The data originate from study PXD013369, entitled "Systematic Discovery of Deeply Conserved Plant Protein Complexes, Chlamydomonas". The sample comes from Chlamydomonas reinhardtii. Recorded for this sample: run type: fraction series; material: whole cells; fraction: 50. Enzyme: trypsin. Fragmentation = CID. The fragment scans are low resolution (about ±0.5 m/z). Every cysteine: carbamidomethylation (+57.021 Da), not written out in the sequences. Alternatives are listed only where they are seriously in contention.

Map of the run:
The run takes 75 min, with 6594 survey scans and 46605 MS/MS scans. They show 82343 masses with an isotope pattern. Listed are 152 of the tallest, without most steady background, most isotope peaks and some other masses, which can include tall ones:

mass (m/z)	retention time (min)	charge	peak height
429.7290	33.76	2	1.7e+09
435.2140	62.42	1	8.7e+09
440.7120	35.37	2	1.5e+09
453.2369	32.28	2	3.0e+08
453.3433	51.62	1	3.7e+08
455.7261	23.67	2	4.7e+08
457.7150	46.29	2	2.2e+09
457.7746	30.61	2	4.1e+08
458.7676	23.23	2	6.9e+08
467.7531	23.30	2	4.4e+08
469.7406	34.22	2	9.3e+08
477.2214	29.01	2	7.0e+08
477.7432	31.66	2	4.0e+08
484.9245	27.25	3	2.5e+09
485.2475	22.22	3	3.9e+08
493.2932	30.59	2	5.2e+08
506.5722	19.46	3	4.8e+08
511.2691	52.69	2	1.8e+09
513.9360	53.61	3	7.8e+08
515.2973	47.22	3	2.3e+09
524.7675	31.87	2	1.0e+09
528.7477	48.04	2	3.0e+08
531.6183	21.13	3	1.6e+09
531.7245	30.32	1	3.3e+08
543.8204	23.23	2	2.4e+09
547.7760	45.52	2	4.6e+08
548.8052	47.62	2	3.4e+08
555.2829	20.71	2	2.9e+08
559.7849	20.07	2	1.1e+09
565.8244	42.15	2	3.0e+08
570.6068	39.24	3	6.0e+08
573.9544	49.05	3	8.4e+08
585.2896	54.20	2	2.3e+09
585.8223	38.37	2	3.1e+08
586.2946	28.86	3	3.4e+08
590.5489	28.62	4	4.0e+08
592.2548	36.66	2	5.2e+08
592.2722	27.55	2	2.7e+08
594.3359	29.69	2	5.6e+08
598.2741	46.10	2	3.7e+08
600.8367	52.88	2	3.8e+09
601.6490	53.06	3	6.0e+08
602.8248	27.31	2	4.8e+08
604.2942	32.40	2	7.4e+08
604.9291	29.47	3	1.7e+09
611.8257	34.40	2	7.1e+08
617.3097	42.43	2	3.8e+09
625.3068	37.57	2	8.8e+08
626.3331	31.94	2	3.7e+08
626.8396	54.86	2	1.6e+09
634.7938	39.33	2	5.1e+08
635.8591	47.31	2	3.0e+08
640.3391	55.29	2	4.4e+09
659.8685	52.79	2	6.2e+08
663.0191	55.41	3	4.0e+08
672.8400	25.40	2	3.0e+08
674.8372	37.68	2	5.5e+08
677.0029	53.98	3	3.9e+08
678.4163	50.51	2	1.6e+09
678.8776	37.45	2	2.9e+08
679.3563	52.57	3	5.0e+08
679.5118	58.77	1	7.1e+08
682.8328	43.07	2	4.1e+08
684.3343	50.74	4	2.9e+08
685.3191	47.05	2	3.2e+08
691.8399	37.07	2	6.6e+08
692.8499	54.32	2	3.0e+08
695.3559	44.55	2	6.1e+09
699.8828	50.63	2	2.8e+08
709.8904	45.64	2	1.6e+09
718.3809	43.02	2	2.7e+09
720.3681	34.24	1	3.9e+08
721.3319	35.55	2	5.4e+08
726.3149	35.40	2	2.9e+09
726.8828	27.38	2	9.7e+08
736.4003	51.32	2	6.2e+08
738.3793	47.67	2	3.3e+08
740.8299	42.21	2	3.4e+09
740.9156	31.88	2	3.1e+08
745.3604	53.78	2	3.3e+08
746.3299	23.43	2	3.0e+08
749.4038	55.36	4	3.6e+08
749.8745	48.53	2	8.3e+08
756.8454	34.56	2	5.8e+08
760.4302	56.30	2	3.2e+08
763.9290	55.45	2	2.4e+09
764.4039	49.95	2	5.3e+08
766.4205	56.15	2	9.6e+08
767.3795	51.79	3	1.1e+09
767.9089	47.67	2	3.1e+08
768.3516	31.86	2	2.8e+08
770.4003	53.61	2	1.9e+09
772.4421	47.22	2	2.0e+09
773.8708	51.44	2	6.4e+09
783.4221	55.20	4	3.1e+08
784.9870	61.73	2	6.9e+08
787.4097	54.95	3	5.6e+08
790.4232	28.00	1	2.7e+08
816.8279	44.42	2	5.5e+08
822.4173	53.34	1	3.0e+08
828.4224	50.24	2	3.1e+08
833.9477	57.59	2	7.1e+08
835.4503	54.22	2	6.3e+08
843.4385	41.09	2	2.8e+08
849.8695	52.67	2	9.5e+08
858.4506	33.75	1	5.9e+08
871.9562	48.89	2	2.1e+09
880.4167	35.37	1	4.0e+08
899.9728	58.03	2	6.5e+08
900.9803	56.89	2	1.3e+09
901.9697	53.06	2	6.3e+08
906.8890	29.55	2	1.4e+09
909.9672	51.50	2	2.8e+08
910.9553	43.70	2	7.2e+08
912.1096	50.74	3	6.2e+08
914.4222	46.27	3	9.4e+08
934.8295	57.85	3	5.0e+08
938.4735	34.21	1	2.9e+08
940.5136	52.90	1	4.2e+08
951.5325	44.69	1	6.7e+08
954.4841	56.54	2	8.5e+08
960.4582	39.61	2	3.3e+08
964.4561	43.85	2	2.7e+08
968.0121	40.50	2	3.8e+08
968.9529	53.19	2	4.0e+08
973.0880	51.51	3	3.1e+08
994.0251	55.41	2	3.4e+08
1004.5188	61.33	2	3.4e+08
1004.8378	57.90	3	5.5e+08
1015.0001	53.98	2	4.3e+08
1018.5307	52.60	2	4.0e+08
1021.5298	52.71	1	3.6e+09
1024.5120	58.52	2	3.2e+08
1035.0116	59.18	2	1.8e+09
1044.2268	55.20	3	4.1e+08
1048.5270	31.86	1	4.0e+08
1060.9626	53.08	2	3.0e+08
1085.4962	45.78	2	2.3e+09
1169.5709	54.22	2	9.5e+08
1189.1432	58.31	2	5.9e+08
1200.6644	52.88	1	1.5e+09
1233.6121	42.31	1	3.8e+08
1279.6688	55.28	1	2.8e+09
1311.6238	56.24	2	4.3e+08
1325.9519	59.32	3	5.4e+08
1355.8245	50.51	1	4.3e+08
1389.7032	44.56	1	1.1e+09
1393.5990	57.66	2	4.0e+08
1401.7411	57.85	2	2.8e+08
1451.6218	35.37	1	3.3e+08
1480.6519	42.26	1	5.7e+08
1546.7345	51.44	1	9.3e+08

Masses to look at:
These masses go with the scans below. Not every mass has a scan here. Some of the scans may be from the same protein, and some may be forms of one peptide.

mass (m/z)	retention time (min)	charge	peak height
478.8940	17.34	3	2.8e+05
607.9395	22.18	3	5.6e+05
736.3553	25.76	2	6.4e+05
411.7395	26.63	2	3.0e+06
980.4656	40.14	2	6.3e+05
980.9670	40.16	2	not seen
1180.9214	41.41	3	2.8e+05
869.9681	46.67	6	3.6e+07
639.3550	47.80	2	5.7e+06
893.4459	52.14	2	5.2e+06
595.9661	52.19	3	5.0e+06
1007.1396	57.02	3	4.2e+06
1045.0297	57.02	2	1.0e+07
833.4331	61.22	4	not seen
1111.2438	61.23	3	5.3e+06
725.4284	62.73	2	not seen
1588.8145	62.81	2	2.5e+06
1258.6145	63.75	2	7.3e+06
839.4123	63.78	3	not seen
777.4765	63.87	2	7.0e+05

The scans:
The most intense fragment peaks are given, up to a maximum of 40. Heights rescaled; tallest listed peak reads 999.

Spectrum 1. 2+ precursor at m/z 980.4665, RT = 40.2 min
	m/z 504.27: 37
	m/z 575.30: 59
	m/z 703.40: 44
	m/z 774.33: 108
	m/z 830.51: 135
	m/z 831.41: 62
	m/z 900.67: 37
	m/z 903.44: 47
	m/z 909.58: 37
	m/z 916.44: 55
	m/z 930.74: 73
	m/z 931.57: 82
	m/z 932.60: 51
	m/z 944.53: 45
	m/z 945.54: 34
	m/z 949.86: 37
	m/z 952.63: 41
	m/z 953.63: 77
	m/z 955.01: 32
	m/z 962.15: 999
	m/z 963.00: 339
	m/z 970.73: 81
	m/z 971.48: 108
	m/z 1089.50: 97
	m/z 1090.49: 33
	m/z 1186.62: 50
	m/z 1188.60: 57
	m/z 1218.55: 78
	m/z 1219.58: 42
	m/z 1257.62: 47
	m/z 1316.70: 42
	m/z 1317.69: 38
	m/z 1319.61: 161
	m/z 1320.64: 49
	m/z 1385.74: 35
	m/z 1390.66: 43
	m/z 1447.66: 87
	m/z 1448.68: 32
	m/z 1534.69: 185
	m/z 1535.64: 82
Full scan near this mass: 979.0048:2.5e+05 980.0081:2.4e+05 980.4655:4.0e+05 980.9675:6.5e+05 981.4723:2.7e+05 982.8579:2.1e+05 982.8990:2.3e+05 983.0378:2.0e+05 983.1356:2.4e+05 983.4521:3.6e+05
Assigned peaks:
y6+ 504.27
y7+ 575.30
y8+ 703.40
y9+ 774.33
y10+ 903.44
y20++ 909.58
prec-H2O++ 971.48
y12+ 1089.50
y12+ 13C 1090.49
b13+ 1186.62
y13+ 1218.55
y13+ 13C 1219.58
b14+ 1257.62
y14+ 1319.61
y14+ 13C 1320.64
b15+ 1385.74
y15+ 1390.66
y16+ 1447.66
y16+ 13C 1448.68
y17+ 1534.69
y17+ 13C 1535.64
Proposed peptides:
  AAGLISGATEDAEAQADGAGGK [firm, 99%]
Source protein: PDZ domain-containing protein (CHLRE_06g265850v5, A0A2K3DN10)

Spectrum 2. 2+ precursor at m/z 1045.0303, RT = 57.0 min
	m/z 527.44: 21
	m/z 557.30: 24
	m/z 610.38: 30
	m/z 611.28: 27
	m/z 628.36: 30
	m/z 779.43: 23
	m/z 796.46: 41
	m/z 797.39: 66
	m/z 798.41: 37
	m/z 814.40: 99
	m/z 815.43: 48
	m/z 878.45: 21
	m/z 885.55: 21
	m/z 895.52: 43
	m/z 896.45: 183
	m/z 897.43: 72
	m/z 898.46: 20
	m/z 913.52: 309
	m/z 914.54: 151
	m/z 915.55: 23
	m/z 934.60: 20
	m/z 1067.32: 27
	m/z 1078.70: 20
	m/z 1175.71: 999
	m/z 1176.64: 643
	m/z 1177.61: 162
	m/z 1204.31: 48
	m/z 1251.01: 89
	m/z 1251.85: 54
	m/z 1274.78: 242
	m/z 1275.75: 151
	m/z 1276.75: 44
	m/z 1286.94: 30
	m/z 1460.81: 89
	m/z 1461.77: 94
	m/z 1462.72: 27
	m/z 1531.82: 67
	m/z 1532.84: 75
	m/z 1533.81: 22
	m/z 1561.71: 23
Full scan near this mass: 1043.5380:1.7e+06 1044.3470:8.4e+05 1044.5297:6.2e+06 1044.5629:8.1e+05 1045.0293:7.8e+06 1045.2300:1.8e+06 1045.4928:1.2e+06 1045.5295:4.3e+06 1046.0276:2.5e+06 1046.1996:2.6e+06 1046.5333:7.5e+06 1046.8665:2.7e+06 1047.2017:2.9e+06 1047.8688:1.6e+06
Assigned peaks:
y5+ 527.44
b5+ 557.30
b6-H2O+ 610.38
b6+ 628.36
b7-H2O+ 796.46
b7-NH3+ 797.39
b7-NH3+ 13C 798.41
b7+ 814.40
b7+ 13C 815.43
a8+ 885.55
b8-H2O+ 895.52
b8-NH3+ 896.45
b8-NH3+ 13C 897.43
b8+ 913.52
b8+ 13C 914.54
y8+ 934.60
y10+ 1078.70
y11+ 1175.71
y11+ 13C 1176.64
y12+ 1274.78
y12+ 13C 1275.75
y13+ 1460.81
y13+ 13C 1461.77
y14+ 1531.82
y14+ 13C 1532.84
b14+ 1561.71
Proposed peptides:
  ENVDVAWVPGSFEMPVIAK with an M+1 precursor [good, 90%]
Source protein: 6,7-dimethyl-8-ribityllumazine synthase (CHLRE_02g088850v5, A8I8Z1)

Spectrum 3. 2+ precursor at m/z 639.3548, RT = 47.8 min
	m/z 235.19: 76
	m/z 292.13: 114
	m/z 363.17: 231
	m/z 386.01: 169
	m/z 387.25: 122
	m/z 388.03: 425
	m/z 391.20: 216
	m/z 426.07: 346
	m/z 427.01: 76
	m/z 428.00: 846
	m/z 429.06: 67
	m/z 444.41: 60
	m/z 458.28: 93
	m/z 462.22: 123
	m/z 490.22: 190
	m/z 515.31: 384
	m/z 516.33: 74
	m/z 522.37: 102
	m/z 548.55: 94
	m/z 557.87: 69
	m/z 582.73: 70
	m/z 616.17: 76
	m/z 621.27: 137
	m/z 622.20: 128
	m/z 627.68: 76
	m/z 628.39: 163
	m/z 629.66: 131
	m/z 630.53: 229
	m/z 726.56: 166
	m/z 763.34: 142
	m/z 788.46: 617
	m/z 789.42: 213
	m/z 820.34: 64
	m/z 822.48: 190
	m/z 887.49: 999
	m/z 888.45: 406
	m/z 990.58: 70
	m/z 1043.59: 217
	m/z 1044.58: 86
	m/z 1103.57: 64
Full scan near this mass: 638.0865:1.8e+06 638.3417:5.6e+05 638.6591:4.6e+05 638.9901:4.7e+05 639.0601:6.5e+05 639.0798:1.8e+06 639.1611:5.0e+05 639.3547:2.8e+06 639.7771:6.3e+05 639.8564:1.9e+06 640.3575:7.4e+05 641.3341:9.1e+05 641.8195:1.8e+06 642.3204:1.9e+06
Assigned peaks:
b2+ 235.19
b3+ 292.13
a4+ 363.17
y3+ 387.25
b4+ 391.20
y8++ 444.41
y4+ 458.28
a5+ 462.22
b5+ 490.22
y5+ 515.31
y5+ 13C 516.33
y10++ 522.37
y11++ 557.87
y6+ 628.39
prec-H2O++ 630.53
b7+ 763.34
y7+ 788.46
y7+ 13C 789.42
b8+ 820.34
y8+ 887.49
y8+ 13C 888.45
b10+ 990.58
y10+ 1043.59
y10+ 13C 1044.58
b11+ 1103.57
Proposed peptides:
  YAGVVCIGAVIR [firm, 99%]
Source protein: 6,7-dimethyl-8-ribityllumazine synthase (CHLRE_02g088850v5, A8I8Z1)

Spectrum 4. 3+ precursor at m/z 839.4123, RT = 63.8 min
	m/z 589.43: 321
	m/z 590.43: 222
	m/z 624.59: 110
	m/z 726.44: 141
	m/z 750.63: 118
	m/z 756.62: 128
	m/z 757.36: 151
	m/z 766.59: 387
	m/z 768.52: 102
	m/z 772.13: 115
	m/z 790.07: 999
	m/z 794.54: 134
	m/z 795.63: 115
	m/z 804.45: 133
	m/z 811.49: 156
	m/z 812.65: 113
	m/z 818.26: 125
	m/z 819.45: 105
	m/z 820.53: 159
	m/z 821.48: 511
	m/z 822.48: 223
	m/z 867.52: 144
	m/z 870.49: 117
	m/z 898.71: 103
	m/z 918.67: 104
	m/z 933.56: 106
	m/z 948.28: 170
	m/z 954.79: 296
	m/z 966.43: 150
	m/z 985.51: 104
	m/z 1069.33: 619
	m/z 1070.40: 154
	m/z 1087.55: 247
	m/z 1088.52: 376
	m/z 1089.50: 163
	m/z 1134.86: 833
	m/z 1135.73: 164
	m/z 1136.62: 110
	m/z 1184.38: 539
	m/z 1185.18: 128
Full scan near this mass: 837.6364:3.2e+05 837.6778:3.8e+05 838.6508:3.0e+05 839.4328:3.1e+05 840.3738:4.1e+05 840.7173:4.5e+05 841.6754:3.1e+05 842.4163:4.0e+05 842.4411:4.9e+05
Assigned peaks:
b12++ 624.59
b15++ 766.59
b9+ 870.49
b18++ 954.79
y9+ 985.51
b21++ 1069.33
b22++ 1134.86
b23++ 1184.38
Proposed peptides:
  FLALDPAAAYITGQVYNVDGGMVM [tentative, 60%]
Source protein: 3-oxoacyl-[acyl-carrier-protein] reductase (CHLRE_03g172000v5, Q84X75), if the peptide is right

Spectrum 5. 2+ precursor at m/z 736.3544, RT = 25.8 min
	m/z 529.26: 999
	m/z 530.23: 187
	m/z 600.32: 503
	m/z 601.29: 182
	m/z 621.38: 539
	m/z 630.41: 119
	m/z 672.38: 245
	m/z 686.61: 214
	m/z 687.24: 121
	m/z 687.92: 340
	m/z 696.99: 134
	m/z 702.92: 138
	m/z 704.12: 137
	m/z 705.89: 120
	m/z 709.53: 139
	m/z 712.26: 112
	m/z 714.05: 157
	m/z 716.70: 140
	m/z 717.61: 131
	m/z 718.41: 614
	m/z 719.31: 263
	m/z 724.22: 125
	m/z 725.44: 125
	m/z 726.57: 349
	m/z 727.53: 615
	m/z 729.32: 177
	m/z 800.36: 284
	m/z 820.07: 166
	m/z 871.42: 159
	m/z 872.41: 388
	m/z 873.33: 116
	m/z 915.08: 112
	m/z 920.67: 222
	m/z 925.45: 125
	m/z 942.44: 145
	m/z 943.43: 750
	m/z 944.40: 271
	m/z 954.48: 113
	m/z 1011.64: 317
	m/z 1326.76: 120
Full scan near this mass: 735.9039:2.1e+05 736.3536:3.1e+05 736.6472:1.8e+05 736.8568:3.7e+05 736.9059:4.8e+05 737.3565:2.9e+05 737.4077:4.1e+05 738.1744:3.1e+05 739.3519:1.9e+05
Assigned peaks:
y4+ 529.26
b5+ 530.23
y5+ 600.32
b6+ 601.29
b7+ 672.38
y6-NH3+ 712.26
b8-H2O+ 725.44
prec-H2O++ 727.53
y6+ 729.32
y7+ 800.36
y8+ 871.42
b9+ 872.41
b9+ 13C 873.33
b10-H2O+ or y9-NH3+ 925.45
y9+ 942.44
b10+ 943.43
b10+ 13C 944.40
Proposed peptides:
  ALDTEAAAEAPEQR [good, 90%]
Source protein: DNA-directed DNA polymerase (CHLRE_03g198750v5, A0A2K3DZJ0)

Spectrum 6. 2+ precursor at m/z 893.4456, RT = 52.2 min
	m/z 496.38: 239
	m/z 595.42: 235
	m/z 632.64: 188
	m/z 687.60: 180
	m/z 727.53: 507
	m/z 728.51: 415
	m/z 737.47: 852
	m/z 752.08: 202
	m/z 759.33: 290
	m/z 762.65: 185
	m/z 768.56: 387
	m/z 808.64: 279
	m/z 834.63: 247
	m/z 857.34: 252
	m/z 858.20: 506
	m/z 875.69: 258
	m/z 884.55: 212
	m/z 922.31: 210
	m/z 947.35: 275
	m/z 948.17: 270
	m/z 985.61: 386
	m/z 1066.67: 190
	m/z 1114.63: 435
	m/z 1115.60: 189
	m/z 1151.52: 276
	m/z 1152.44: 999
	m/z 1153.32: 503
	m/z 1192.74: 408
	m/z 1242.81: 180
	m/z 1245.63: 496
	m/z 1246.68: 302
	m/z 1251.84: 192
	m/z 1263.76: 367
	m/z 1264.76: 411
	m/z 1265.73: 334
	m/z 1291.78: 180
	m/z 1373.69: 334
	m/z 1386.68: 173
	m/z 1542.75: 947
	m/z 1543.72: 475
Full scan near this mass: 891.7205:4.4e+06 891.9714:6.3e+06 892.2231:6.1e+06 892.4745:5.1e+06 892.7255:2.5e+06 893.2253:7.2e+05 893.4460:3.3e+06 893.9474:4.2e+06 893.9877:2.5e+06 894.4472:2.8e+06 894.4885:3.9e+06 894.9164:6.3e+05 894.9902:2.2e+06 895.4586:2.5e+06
Assigned peaks:
y13++ 687.60
y7+ 737.47
y14++ 752.08
y15++ 808.64
y9+ 985.61
y10+ 1114.63
y10+ 13C 1115.60
y11+ 1245.63
y11+ 13C 1246.68
y13+ 1373.69
b13+ 1386.68
b15+ 1542.75
b15+ 13C 1543.72
Proposed peptides:
  GLLEGAMETFEAHGVPK [firm, 99%]
Source protein: 6,7-dimethyl-8-ribityllumazine synthase (CHLRE_02g088850v5, A8I8Z1)

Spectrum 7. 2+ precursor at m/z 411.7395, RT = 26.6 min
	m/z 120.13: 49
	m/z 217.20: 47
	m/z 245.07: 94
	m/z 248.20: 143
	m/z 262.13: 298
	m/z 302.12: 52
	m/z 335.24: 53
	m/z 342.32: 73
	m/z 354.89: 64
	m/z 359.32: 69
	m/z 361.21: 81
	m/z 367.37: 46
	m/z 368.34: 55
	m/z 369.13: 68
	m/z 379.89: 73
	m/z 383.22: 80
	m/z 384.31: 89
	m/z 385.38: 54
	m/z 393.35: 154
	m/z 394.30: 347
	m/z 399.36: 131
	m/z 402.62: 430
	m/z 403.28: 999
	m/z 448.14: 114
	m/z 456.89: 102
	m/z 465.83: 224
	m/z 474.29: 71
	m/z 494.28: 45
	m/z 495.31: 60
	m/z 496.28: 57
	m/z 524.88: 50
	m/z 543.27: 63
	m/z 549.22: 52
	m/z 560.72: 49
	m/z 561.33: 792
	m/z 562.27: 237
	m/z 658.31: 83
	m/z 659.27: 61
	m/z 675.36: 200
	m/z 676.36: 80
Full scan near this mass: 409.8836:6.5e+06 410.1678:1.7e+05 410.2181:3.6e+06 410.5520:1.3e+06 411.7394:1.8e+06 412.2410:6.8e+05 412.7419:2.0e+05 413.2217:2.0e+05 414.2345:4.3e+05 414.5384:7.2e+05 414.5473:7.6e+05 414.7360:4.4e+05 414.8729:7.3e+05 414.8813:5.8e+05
Assigned peaks:
b2-NH3+ 245.07
y2+ 248.20
b2+ 262.13
y3+ 361.21
prec-H2O++ 402.62
y4+ 474.29
y5-H2O+ 543.27
y5+ 561.33
y5+ 13C 562.27
b6-H2O+ or y6-NH3+ 658.31
y6+ 675.36
b6+ 676.36
Proposed peptides:
  FNSLITK [firm, 99%]
Source protein: 6,7-dimethyl-8-ribityllumazine synthase (CHLRE_02g088850v5, A8I8Z1)

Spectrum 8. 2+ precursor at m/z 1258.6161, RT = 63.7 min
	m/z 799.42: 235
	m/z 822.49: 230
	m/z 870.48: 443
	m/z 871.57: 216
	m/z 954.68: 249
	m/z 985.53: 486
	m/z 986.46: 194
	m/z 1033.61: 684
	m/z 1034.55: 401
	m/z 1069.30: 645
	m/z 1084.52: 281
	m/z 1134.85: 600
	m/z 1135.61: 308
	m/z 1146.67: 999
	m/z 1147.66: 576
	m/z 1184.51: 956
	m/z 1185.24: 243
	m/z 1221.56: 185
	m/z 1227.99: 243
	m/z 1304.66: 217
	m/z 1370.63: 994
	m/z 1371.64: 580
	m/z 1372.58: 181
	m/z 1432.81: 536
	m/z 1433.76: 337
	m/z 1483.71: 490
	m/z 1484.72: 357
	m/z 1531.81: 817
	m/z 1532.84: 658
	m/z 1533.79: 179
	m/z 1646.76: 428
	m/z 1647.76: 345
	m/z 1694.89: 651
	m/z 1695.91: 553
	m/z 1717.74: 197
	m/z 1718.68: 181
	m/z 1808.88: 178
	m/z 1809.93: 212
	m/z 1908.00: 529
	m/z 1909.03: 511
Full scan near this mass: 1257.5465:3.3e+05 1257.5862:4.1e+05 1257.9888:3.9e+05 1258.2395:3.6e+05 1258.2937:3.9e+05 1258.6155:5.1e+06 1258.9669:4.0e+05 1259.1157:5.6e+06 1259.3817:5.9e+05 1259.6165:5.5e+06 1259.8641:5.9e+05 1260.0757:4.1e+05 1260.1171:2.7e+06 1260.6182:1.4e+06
Assigned peaks:
b8+ 799.42
y8+ 822.49
b9+ 870.48
b9+ 13C 871.57
y9+ 985.53
y9+ 13C 986.46
b10+ 1033.61
b10+ 13C 1034.55
y10+ 1084.52
b11+ 1146.67
b11+ 13C 1147.66
b13+ 1304.66
y13+ 1370.63
y13+ 13C 1371.64
b14+ 1432.81
b14+ 13C 1433.76
y14+ 1483.71
y14+ 13C 1484.72
b15+ 1531.81
b15+ 13C 1532.84
y15+ 1646.76
y15+ 13C 1647.76
b16+ 1694.89
b16+ 13C 1695.91
y16+ 1717.74
y16+ 13C 1718.68
b17+ 1808.88
b17+ 13C 1809.93
b18+ 1908.00
b18+ 13C 1909.03
Proposed peptides:
  FLALDPAAAYITGQVYNVDGGMVM [good, 90%]
Source protein: 3-oxoacyl-[acyl-carrier-protein] reductase (CHLRE_03g172000v5, Q84X75)

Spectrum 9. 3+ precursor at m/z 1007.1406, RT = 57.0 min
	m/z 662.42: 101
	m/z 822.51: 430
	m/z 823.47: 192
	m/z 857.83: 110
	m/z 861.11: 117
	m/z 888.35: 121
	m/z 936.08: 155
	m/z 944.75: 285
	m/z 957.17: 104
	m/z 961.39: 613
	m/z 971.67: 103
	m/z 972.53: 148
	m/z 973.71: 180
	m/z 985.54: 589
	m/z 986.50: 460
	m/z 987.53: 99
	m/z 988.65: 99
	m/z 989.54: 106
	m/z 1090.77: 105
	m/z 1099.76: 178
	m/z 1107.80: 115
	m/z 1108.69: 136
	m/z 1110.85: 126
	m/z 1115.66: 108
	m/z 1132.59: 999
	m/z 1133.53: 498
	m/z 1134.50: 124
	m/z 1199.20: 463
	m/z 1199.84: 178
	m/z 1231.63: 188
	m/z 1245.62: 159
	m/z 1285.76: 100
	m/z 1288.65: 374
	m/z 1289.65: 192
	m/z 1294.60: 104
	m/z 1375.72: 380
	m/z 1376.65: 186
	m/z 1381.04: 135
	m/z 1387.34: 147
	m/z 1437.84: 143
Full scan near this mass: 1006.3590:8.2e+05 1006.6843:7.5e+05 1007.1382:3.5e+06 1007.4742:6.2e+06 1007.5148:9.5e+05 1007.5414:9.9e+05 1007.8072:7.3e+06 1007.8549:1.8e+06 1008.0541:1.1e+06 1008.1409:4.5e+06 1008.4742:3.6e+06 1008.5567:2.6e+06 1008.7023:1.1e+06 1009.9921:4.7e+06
Assigned peaks:
y6+ 662.42
y7+ 822.51
y7+ 13C 823.47
y16++ 888.35
y17++ or b17++ 944.75
y8+ 985.54
y8+ 13C 986.50
b19-H2O++ 1090.77
b19++ 1099.76
y9+ or b9+ 1132.59
y10+ 1231.63
b10+ 1245.62
y11+ 1288.65
y11+ 13C 1289.65
y12+ 1375.72
y12+ 13C 1376.65
y24++ 1381.04
Proposed peptides:
  MKPEMWDDVIATNLSGVFYCTQNATK [good, 90%]
Source protein: 3-oxoacyl-[acyl-carrier-protein] reductase (CHLRE_03g172000v5, Q84X75)

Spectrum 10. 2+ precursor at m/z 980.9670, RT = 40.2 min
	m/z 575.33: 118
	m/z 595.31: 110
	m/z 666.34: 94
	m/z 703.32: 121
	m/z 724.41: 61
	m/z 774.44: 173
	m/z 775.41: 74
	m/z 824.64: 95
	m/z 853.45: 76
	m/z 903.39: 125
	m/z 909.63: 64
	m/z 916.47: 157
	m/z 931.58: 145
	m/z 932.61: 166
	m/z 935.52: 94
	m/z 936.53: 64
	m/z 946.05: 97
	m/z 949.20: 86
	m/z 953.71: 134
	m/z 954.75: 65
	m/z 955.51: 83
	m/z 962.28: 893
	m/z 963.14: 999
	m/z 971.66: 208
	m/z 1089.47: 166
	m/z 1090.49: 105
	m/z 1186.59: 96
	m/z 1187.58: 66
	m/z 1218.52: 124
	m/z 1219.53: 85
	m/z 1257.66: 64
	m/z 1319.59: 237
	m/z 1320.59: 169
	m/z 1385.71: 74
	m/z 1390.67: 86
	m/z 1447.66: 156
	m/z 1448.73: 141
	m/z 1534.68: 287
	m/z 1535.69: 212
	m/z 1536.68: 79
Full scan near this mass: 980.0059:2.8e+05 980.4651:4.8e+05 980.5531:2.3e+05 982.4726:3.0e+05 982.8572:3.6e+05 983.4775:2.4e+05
Assigned peaks:
y7+ 575.33
y8+ 703.32
b9-H2O+ 724.41
y9+ 774.44
y9+ 13C 775.41
y18++ 824.64
b10-H2O+ 853.45
y10+ 903.39
y20++ 909.63
prec-H2O++ 971.66
y12+ 1089.47
y12+ 13C 1090.49
b13+ 1186.59
b13+ 13C 1187.58
y13+ 1218.52
y13+ 13C 1219.53
b14+ 1257.66
y14+ 1319.59
y14+ 13C 1320.59
b15+ 1385.71
y15+ 1390.67
y16+ 1447.66
y16+ 13C 1448.73
y17+ 1534.68
y17+ 13C 1535.69
Proposed peptides:
  AAGLISGATEDAEAQADGAGGK with an M+1 precursor [firm, 99%]
Source protein: PDZ domain-containing protein (CHLRE_06g265850v5, A0A2K3DN10)

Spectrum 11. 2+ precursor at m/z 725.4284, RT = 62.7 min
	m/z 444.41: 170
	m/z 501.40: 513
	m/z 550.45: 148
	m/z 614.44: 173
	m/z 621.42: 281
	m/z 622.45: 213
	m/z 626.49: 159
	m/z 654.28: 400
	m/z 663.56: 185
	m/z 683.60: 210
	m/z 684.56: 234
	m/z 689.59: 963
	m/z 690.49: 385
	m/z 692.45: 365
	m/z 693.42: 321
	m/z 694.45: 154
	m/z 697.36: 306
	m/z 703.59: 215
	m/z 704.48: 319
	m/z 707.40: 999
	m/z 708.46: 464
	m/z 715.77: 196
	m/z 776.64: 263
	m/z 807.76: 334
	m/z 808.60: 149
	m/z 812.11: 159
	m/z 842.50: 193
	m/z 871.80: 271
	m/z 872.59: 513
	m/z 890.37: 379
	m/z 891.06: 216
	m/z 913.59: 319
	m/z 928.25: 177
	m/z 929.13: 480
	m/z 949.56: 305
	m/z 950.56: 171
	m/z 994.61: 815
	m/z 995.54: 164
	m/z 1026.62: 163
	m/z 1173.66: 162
Assigned peaks:
y4+ 444.41
y5+ 501.40
y6+ 614.44
y8+ 842.50
y9+ 913.59
b8+ 949.56
b8+ 13C 950.56
y10+ 1026.62
y11+ 1173.66
Proposed peptides:
  YLFIADLLGGLVR [good, 90%]
Source protein: Uncharacterized protein (CHLRE_05g230950v5, A0A2K3DRY3)

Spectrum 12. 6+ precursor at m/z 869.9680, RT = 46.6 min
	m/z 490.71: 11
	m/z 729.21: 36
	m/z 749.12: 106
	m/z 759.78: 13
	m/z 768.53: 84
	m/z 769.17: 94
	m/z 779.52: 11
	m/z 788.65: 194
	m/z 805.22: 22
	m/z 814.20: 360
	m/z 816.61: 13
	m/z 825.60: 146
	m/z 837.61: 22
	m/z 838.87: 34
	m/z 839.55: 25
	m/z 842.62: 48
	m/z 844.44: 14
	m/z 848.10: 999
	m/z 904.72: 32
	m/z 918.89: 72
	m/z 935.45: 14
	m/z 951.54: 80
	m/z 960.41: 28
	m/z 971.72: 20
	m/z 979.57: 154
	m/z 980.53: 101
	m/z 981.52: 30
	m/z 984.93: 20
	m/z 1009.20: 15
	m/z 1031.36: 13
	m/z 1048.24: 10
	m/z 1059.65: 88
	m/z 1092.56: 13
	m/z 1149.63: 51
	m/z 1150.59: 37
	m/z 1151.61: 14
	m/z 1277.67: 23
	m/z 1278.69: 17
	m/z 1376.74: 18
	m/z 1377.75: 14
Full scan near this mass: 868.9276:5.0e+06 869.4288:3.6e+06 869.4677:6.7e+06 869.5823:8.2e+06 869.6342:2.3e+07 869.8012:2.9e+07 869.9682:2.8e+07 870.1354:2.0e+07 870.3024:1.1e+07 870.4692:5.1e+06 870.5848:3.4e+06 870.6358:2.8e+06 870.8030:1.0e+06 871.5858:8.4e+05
Assigned peaks: no assignments
Proposed peptides: none found

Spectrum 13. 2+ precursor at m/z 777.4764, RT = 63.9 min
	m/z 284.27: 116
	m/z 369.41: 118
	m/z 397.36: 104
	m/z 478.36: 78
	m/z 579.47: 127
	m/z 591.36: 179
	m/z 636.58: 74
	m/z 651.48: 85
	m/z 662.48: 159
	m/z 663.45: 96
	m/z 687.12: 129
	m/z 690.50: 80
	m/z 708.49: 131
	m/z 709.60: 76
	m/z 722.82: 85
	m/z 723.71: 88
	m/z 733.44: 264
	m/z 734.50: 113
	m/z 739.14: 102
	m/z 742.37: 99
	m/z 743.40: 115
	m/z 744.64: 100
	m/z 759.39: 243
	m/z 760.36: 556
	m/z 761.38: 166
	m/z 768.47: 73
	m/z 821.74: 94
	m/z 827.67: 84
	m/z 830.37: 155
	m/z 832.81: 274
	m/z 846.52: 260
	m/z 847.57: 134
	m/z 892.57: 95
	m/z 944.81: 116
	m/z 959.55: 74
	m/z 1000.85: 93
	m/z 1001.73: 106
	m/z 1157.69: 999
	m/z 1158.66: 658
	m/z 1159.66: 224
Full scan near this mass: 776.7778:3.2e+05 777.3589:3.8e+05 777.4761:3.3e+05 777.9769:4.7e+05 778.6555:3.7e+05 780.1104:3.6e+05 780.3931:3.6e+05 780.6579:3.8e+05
Assigned peaks:
b3+ 284.27
a4+ 369.41
b4+ 397.36
y4+ 478.36
y11++ 579.47
y5+ 591.36
y6+ 662.48
b7-H2O+ 690.50
b7+ 708.49
b7+ 13C 709.60
y7+ 733.44
y7+ 13C 734.50
prec-H2O++ 768.47
y8+ 846.52
y8+ 13C 847.57
b9+ 892.57
y9+ 959.55
y11+ 1157.69
y11+ 13C 1158.66
Proposed peptides:
  LGILPTILAALMTAR [firm, 99%]
Source protein: DNA-directed DNA polymerase (CHLRE_03g198750v5, A0A2K3DZJ0)

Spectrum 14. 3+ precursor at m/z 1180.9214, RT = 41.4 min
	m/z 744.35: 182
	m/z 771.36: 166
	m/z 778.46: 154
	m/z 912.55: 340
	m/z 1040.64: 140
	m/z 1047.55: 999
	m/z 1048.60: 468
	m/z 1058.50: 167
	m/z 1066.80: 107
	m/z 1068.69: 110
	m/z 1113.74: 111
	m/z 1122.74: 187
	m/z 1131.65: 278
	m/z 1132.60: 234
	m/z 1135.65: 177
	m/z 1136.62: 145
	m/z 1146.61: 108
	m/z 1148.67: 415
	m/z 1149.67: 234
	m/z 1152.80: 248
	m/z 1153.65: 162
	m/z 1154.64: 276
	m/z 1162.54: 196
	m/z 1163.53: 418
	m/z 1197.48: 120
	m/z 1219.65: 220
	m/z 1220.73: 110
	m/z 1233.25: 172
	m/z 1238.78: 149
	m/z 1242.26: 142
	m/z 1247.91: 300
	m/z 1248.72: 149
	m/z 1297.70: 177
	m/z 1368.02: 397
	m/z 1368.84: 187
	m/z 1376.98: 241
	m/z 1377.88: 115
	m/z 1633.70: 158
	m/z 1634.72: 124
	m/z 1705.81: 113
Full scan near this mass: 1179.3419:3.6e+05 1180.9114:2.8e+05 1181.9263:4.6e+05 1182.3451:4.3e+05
Assigned peaks:
b9-H2O+ 771.36
y8+ 778.46
y11+ 1047.55
y11+ 13C 1048.60
b12+ 1058.50
b25-H2O++ 1066.80
y25-H2O++ 1113.74
y25++ 1122.74
y12-NH3+ 1131.65
y12-NH3+ 13C 1132.60
y12+ 1148.67
y12+ 13C 1149.67
b27-H2O++ 1152.80
b28++ 1197.48
y13+ 1219.65
y13+ 13C 1220.73
y28-H2O++ 1233.25
b29-H2O++ 1238.78
y28++ 1242.26
b29++ 1247.91
b15+ 1297.70
y31++ 1376.98
y19+ 1705.81
Proposed peptides:
  SNAAATATTPATPAAPATPATAATATAATPATPATGGGYR [tentative, 60%]
Source protein: Uncharacterized protein (CHLRE_05g230950v5, A0A2K3DRY3), if the peptide is right

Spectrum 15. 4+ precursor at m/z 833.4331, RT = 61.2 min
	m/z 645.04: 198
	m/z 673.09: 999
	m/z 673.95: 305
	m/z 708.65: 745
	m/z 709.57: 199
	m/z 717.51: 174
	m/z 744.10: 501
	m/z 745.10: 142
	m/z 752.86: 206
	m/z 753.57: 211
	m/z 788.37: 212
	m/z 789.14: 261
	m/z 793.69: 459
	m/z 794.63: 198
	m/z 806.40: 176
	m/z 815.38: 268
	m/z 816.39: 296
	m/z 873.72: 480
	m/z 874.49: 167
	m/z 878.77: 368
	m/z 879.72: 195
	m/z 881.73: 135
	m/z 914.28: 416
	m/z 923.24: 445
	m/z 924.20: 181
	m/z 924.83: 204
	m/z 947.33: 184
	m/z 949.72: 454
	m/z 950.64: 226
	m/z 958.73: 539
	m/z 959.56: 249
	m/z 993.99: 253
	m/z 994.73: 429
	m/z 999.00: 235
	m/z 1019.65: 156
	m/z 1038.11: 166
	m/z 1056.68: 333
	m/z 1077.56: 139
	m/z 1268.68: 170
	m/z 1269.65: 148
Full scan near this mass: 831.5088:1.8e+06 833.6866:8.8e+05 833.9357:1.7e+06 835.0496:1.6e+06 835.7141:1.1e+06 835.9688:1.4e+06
Assigned peaks:
y14++ 673.09
y15++ 708.65
y16++ 744.10
b8-H2O+ or b17++ 788.37
y17++ 793.69
b8+ 806.40
b19++ 873.72
y19++ 878.77
y20++ 914.28
b20++ 923.24
y21++ 949.72
b21++ 958.73
b22++ 993.99
y22++ 999.00
Proposed peptides:
  VAINYASSAGAAEEVAAAVVAAGGEAMVVGANVGKR [good, 90%]
Source protein: 3-oxoacyl-[acyl-carrier-protein] reductase (CHLRE_03g172000v5, Q84X75)

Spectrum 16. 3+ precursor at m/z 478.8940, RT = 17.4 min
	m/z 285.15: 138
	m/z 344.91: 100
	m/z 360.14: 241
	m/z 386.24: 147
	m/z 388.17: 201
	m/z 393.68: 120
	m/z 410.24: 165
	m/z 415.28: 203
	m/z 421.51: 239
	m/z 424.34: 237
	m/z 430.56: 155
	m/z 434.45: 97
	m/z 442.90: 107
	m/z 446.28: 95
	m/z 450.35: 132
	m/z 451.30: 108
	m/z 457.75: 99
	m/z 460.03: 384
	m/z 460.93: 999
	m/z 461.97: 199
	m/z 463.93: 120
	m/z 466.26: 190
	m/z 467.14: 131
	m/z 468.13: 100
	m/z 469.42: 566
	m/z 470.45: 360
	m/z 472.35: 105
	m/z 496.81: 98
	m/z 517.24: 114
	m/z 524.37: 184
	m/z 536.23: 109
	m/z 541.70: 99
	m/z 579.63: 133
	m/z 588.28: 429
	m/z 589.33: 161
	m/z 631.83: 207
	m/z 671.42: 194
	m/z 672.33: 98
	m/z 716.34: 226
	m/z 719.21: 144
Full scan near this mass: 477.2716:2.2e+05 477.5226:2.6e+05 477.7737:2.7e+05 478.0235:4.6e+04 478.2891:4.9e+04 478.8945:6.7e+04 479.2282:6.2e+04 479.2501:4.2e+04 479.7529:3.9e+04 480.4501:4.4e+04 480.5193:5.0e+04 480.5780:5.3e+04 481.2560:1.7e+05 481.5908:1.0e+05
Assigned peaks:
y7++ 360.14
y4+ 388.17
b8++ 424.34
b9++ 460.03
y5+ 517.24
b10++ 524.37
y6+ 588.28
y6+ 13C 589.33
y12++ 631.83
b7+ 716.34
y7+ 719.21
Proposed peptides:
  ATYHGSVMAEPGSK [good, 90%]
Source protein: 6,7-dimethyl-8-ribityllumazine synthase (CHLRE_02g088850v5, A8I8Z1)

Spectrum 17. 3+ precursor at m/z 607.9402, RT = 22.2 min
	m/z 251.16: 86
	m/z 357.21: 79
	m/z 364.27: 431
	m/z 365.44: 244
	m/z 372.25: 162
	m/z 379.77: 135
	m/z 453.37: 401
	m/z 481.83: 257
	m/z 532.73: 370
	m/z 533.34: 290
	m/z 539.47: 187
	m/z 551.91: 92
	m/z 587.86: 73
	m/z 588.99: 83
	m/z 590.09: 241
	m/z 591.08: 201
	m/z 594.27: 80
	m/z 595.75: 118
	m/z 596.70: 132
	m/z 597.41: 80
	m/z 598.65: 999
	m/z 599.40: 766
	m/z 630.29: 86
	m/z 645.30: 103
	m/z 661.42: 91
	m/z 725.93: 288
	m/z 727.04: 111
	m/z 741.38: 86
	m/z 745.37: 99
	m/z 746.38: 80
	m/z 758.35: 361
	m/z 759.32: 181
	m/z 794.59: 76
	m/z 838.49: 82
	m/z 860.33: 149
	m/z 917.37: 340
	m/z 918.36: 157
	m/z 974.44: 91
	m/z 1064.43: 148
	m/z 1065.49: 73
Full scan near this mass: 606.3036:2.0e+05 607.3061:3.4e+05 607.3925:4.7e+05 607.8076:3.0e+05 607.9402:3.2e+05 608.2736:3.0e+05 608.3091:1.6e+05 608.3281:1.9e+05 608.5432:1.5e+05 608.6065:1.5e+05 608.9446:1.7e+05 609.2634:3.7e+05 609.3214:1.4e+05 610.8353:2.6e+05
Assigned peaks:
y5++ 251.16
y4+ 372.25
b7++ 379.77
b8++ 453.37
b9++ 481.83
y10++ 532.73
b10++ 539.47
b11-H2O++ 587.86
b11++ 596.70
y6+ 630.29
b6+ 645.30
b12++ 661.42
y14++ or b13++ 725.93
y7+ 745.37
b7+ 758.35
b7+ 13C 759.32
y15++ 794.59
b16++ 838.49
y8+ 860.33
y9+ 917.37
y9+ 13C 918.36
y10+ 1064.43
y10+ 13C 1065.49
Proposed peptides:
  HPHSDAIFGDDEEPGAK [firm, 99%]
Source protein: DNA-directed DNA polymerase (CHLRE_03g198750v5, A0A2K3DZJ0)

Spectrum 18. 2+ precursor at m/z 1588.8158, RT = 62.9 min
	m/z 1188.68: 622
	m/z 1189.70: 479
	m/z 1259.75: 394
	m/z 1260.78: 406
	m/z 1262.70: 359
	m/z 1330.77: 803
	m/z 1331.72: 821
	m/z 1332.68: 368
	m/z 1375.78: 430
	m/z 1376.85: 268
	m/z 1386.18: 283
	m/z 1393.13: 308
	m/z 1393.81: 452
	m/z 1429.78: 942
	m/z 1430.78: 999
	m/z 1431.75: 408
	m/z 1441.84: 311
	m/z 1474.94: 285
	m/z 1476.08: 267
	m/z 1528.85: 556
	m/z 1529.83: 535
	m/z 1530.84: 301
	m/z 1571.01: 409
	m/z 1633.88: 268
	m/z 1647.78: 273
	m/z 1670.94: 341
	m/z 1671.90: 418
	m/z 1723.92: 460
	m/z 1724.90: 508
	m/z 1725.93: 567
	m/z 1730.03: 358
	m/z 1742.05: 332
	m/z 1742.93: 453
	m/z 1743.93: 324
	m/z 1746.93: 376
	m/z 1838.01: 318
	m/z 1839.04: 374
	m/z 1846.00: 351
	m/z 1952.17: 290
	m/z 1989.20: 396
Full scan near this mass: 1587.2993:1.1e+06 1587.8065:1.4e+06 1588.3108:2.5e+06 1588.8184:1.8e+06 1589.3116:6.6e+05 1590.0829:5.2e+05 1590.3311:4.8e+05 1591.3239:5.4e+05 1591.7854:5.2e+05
Assigned peaks:
y13+ 1188.68
y13+ 13C 1189.70
y14+ 1259.75
y15+ 1330.77
y15+ 13C 1331.72
y16+ 1429.78
y16+ 13C 1430.78
y17+ 1528.85
y17+ 13C 1529.83
b18+ 1647.78
y19+ 1670.94
y19+ 13C 1671.90
y20+ 1742.05
b19+ 1746.93
b20+ 1846.00
y22-H2O+ 1952.17
Proposed peptides:
  VAIN[+0.9840]YASSAGAAEEVAAAVVAAGGEAMVVGANVGK with an M+1 precursor [tentative, 55%]
Source protein: 3-oxoacyl-[acyl-carrier-protein] reductase (CHLRE_03g172000v5, Q84X75), if the peptide is right

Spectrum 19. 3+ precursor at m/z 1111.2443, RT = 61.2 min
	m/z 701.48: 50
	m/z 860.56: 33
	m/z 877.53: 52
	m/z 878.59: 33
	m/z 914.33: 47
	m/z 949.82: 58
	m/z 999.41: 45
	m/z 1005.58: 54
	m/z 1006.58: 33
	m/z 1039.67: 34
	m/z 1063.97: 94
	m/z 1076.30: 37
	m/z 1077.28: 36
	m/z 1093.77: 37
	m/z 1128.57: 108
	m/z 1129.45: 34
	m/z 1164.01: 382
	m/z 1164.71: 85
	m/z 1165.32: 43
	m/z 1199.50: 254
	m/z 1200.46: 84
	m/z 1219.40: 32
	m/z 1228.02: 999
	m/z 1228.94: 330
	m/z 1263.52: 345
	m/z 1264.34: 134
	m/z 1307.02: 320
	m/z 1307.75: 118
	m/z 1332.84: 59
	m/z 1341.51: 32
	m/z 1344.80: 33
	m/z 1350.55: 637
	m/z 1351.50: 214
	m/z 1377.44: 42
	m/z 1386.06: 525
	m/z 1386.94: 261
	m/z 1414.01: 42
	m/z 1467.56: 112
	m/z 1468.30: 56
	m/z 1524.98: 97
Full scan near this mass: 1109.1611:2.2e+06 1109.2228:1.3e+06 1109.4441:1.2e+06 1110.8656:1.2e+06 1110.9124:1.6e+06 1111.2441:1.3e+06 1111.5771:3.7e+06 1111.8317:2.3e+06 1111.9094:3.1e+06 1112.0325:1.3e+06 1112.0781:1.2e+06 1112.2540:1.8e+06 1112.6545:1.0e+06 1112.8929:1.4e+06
Assigned peaks:
b7-H2O+ 701.48
b9-NH3+ 860.56
b9+ 877.53
b9+ 13C 878.59
y22++ 999.41
b11+ 1005.58
b11+ 13C 1006.58
y23++ 1063.97
y24++ 1128.57
y25++ 1164.01
y26++ 1199.50
y27++ 1228.02
y28++ 1263.52
y29++ or b29-H2O++ 1307.02
y30++ 1350.55
y31++ 1386.06
y32++ 1467.56
y33++ 1524.98
Proposed peptides:
  VAINYASSAGAAEEVAAAVVAAGGEAMVVGAN[+0.9840]VGKR [tentative, 55%]
  VAINYASSAGAAEEVAAAVVAAGGEAMVVGANVGKR with an M+1 precursor [speculative, 35%]
Source protein: 3-oxoacyl-[acyl-carrier-protein] reductase (CHLRE_03g172000v5, Q84X75)

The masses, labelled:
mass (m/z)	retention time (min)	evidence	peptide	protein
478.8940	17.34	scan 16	ATYHGSVMAEPGSK	6,7-dimethyl-8-ribityllumazine synthase (A8I8Z1)
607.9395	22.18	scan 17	HPHSDAIFGDDEEPGAK	DNA-directed DNA polymerase (A0A2K3DZJ0)
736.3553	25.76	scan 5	ALDTEAAAEAPEQR	DNA-directed DNA polymerase (A0A2K3DZJ0)
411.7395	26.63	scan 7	FNSLITK	6,7-dimethyl-8-ribityllumazine synthase (A8I8Z1)
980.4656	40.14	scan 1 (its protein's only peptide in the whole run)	AAGLISGATEDAEAQADGAGGK	PDZ domain-containing protein (A0A2K3DN10) (rests on one peptide)
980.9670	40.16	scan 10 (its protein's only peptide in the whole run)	AAGLISGATEDAEAQADGAGGK with an M+1 precursor	PDZ domain-containing protein (A0A2K3DN10) (rests on one peptide)
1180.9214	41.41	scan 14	SNAAATATTPATPAAPATPATAATATAATPATPATGGGYR (uncertain)	Uncharacterized protein (A0A2K3DRY3), if the peptide is right
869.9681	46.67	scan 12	unknown	-
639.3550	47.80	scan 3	YAGVVCIGAVIR	6,7-dimethyl-8-ribityllumazine synthase (A8I8Z1)
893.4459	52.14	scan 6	GLLEGAMETFEAHGVPK	6,7-dimethyl-8-ribityllumazine synthase (A8I8Z1)
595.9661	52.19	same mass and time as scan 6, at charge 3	GLLEGAMETFEAHGVPK	6,7-dimethyl-8-ribityllumazine synthase (A8I8Z1)
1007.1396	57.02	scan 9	MKPEMWDDVIATNLSGVFYCTQNATK	3-oxoacyl-[acyl-carrier-protein] reductase (Q84X75)
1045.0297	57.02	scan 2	ENVDVAWVPGSFEMPVIAK with an M+1 precursor	6,7-dimethyl-8-ribityllumazine synthase (A8I8Z1)
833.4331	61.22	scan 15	VAINYASSAGAAEEVAAAVVAAGGEAMVVGANVGKR	3-oxoacyl-[acyl-carrier-protein] reductase (Q84X75)
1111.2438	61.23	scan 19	VAINYASSAGAAEEVAAAVVAAGGEAMVVGAN[+0.9840]VGKR (uncertain)	3-oxoacyl-[acyl-carrier-protein] reductase (Q84X75)
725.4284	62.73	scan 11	YLFIADLLGGLVR	Uncharacterized protein (A0A2K3DRY3)
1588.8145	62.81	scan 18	VAIN[+0.9840]YASSAGAAEEVAAAVVAAGGEAMVVGANVGK with an M+1 precursor (uncertain)	3-oxoacyl-[acyl-carrier-protein] reductase (Q84X75), if the peptide is right
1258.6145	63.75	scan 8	FLALDPAAAYITGQVYNVDGGMVM	3-oxoacyl-[acyl-carrier-protein] reductase (Q84X75)
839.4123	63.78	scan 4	FLALDPAAAYITGQVYNVDGGMVM (uncertain)	3-oxoacyl-[acyl-carrier-protein] reductase (Q84X75), if the peptide is right
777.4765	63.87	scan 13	LGILPTILAALMTAR	DNA-directed DNA polymerase (A0A2K3DZJ0)

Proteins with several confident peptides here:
- Scans 2, 3, 6, 7 and 16: 5 peptides of 6,7-dimethyl-8-ribityllumazine synthase (CHLRE_02g088850v5, A8I8Z1). These scans cover residues 64-77, 85-127 and 135-146 of its 224 residues.
- Scans 5, 13 and 17: 3 peptides of DNA-directed DNA polymerase (CHLRE_03g198750v5, A0A2K3DZJ0). These scans cover residues 43-59, 1003-1017 and 1254-1267 of its 1286 residues.
- Scans 8, 9, 15 and 19: 3 peptides of 3-oxoacyl-[acyl-carrier-protein] reductase (CHLRE_03g172000v5, Q84X75). These scans cover residues 106-141, 176-201 and 299-322 of its 322 residues. Scans 4 and 18 may belong here too.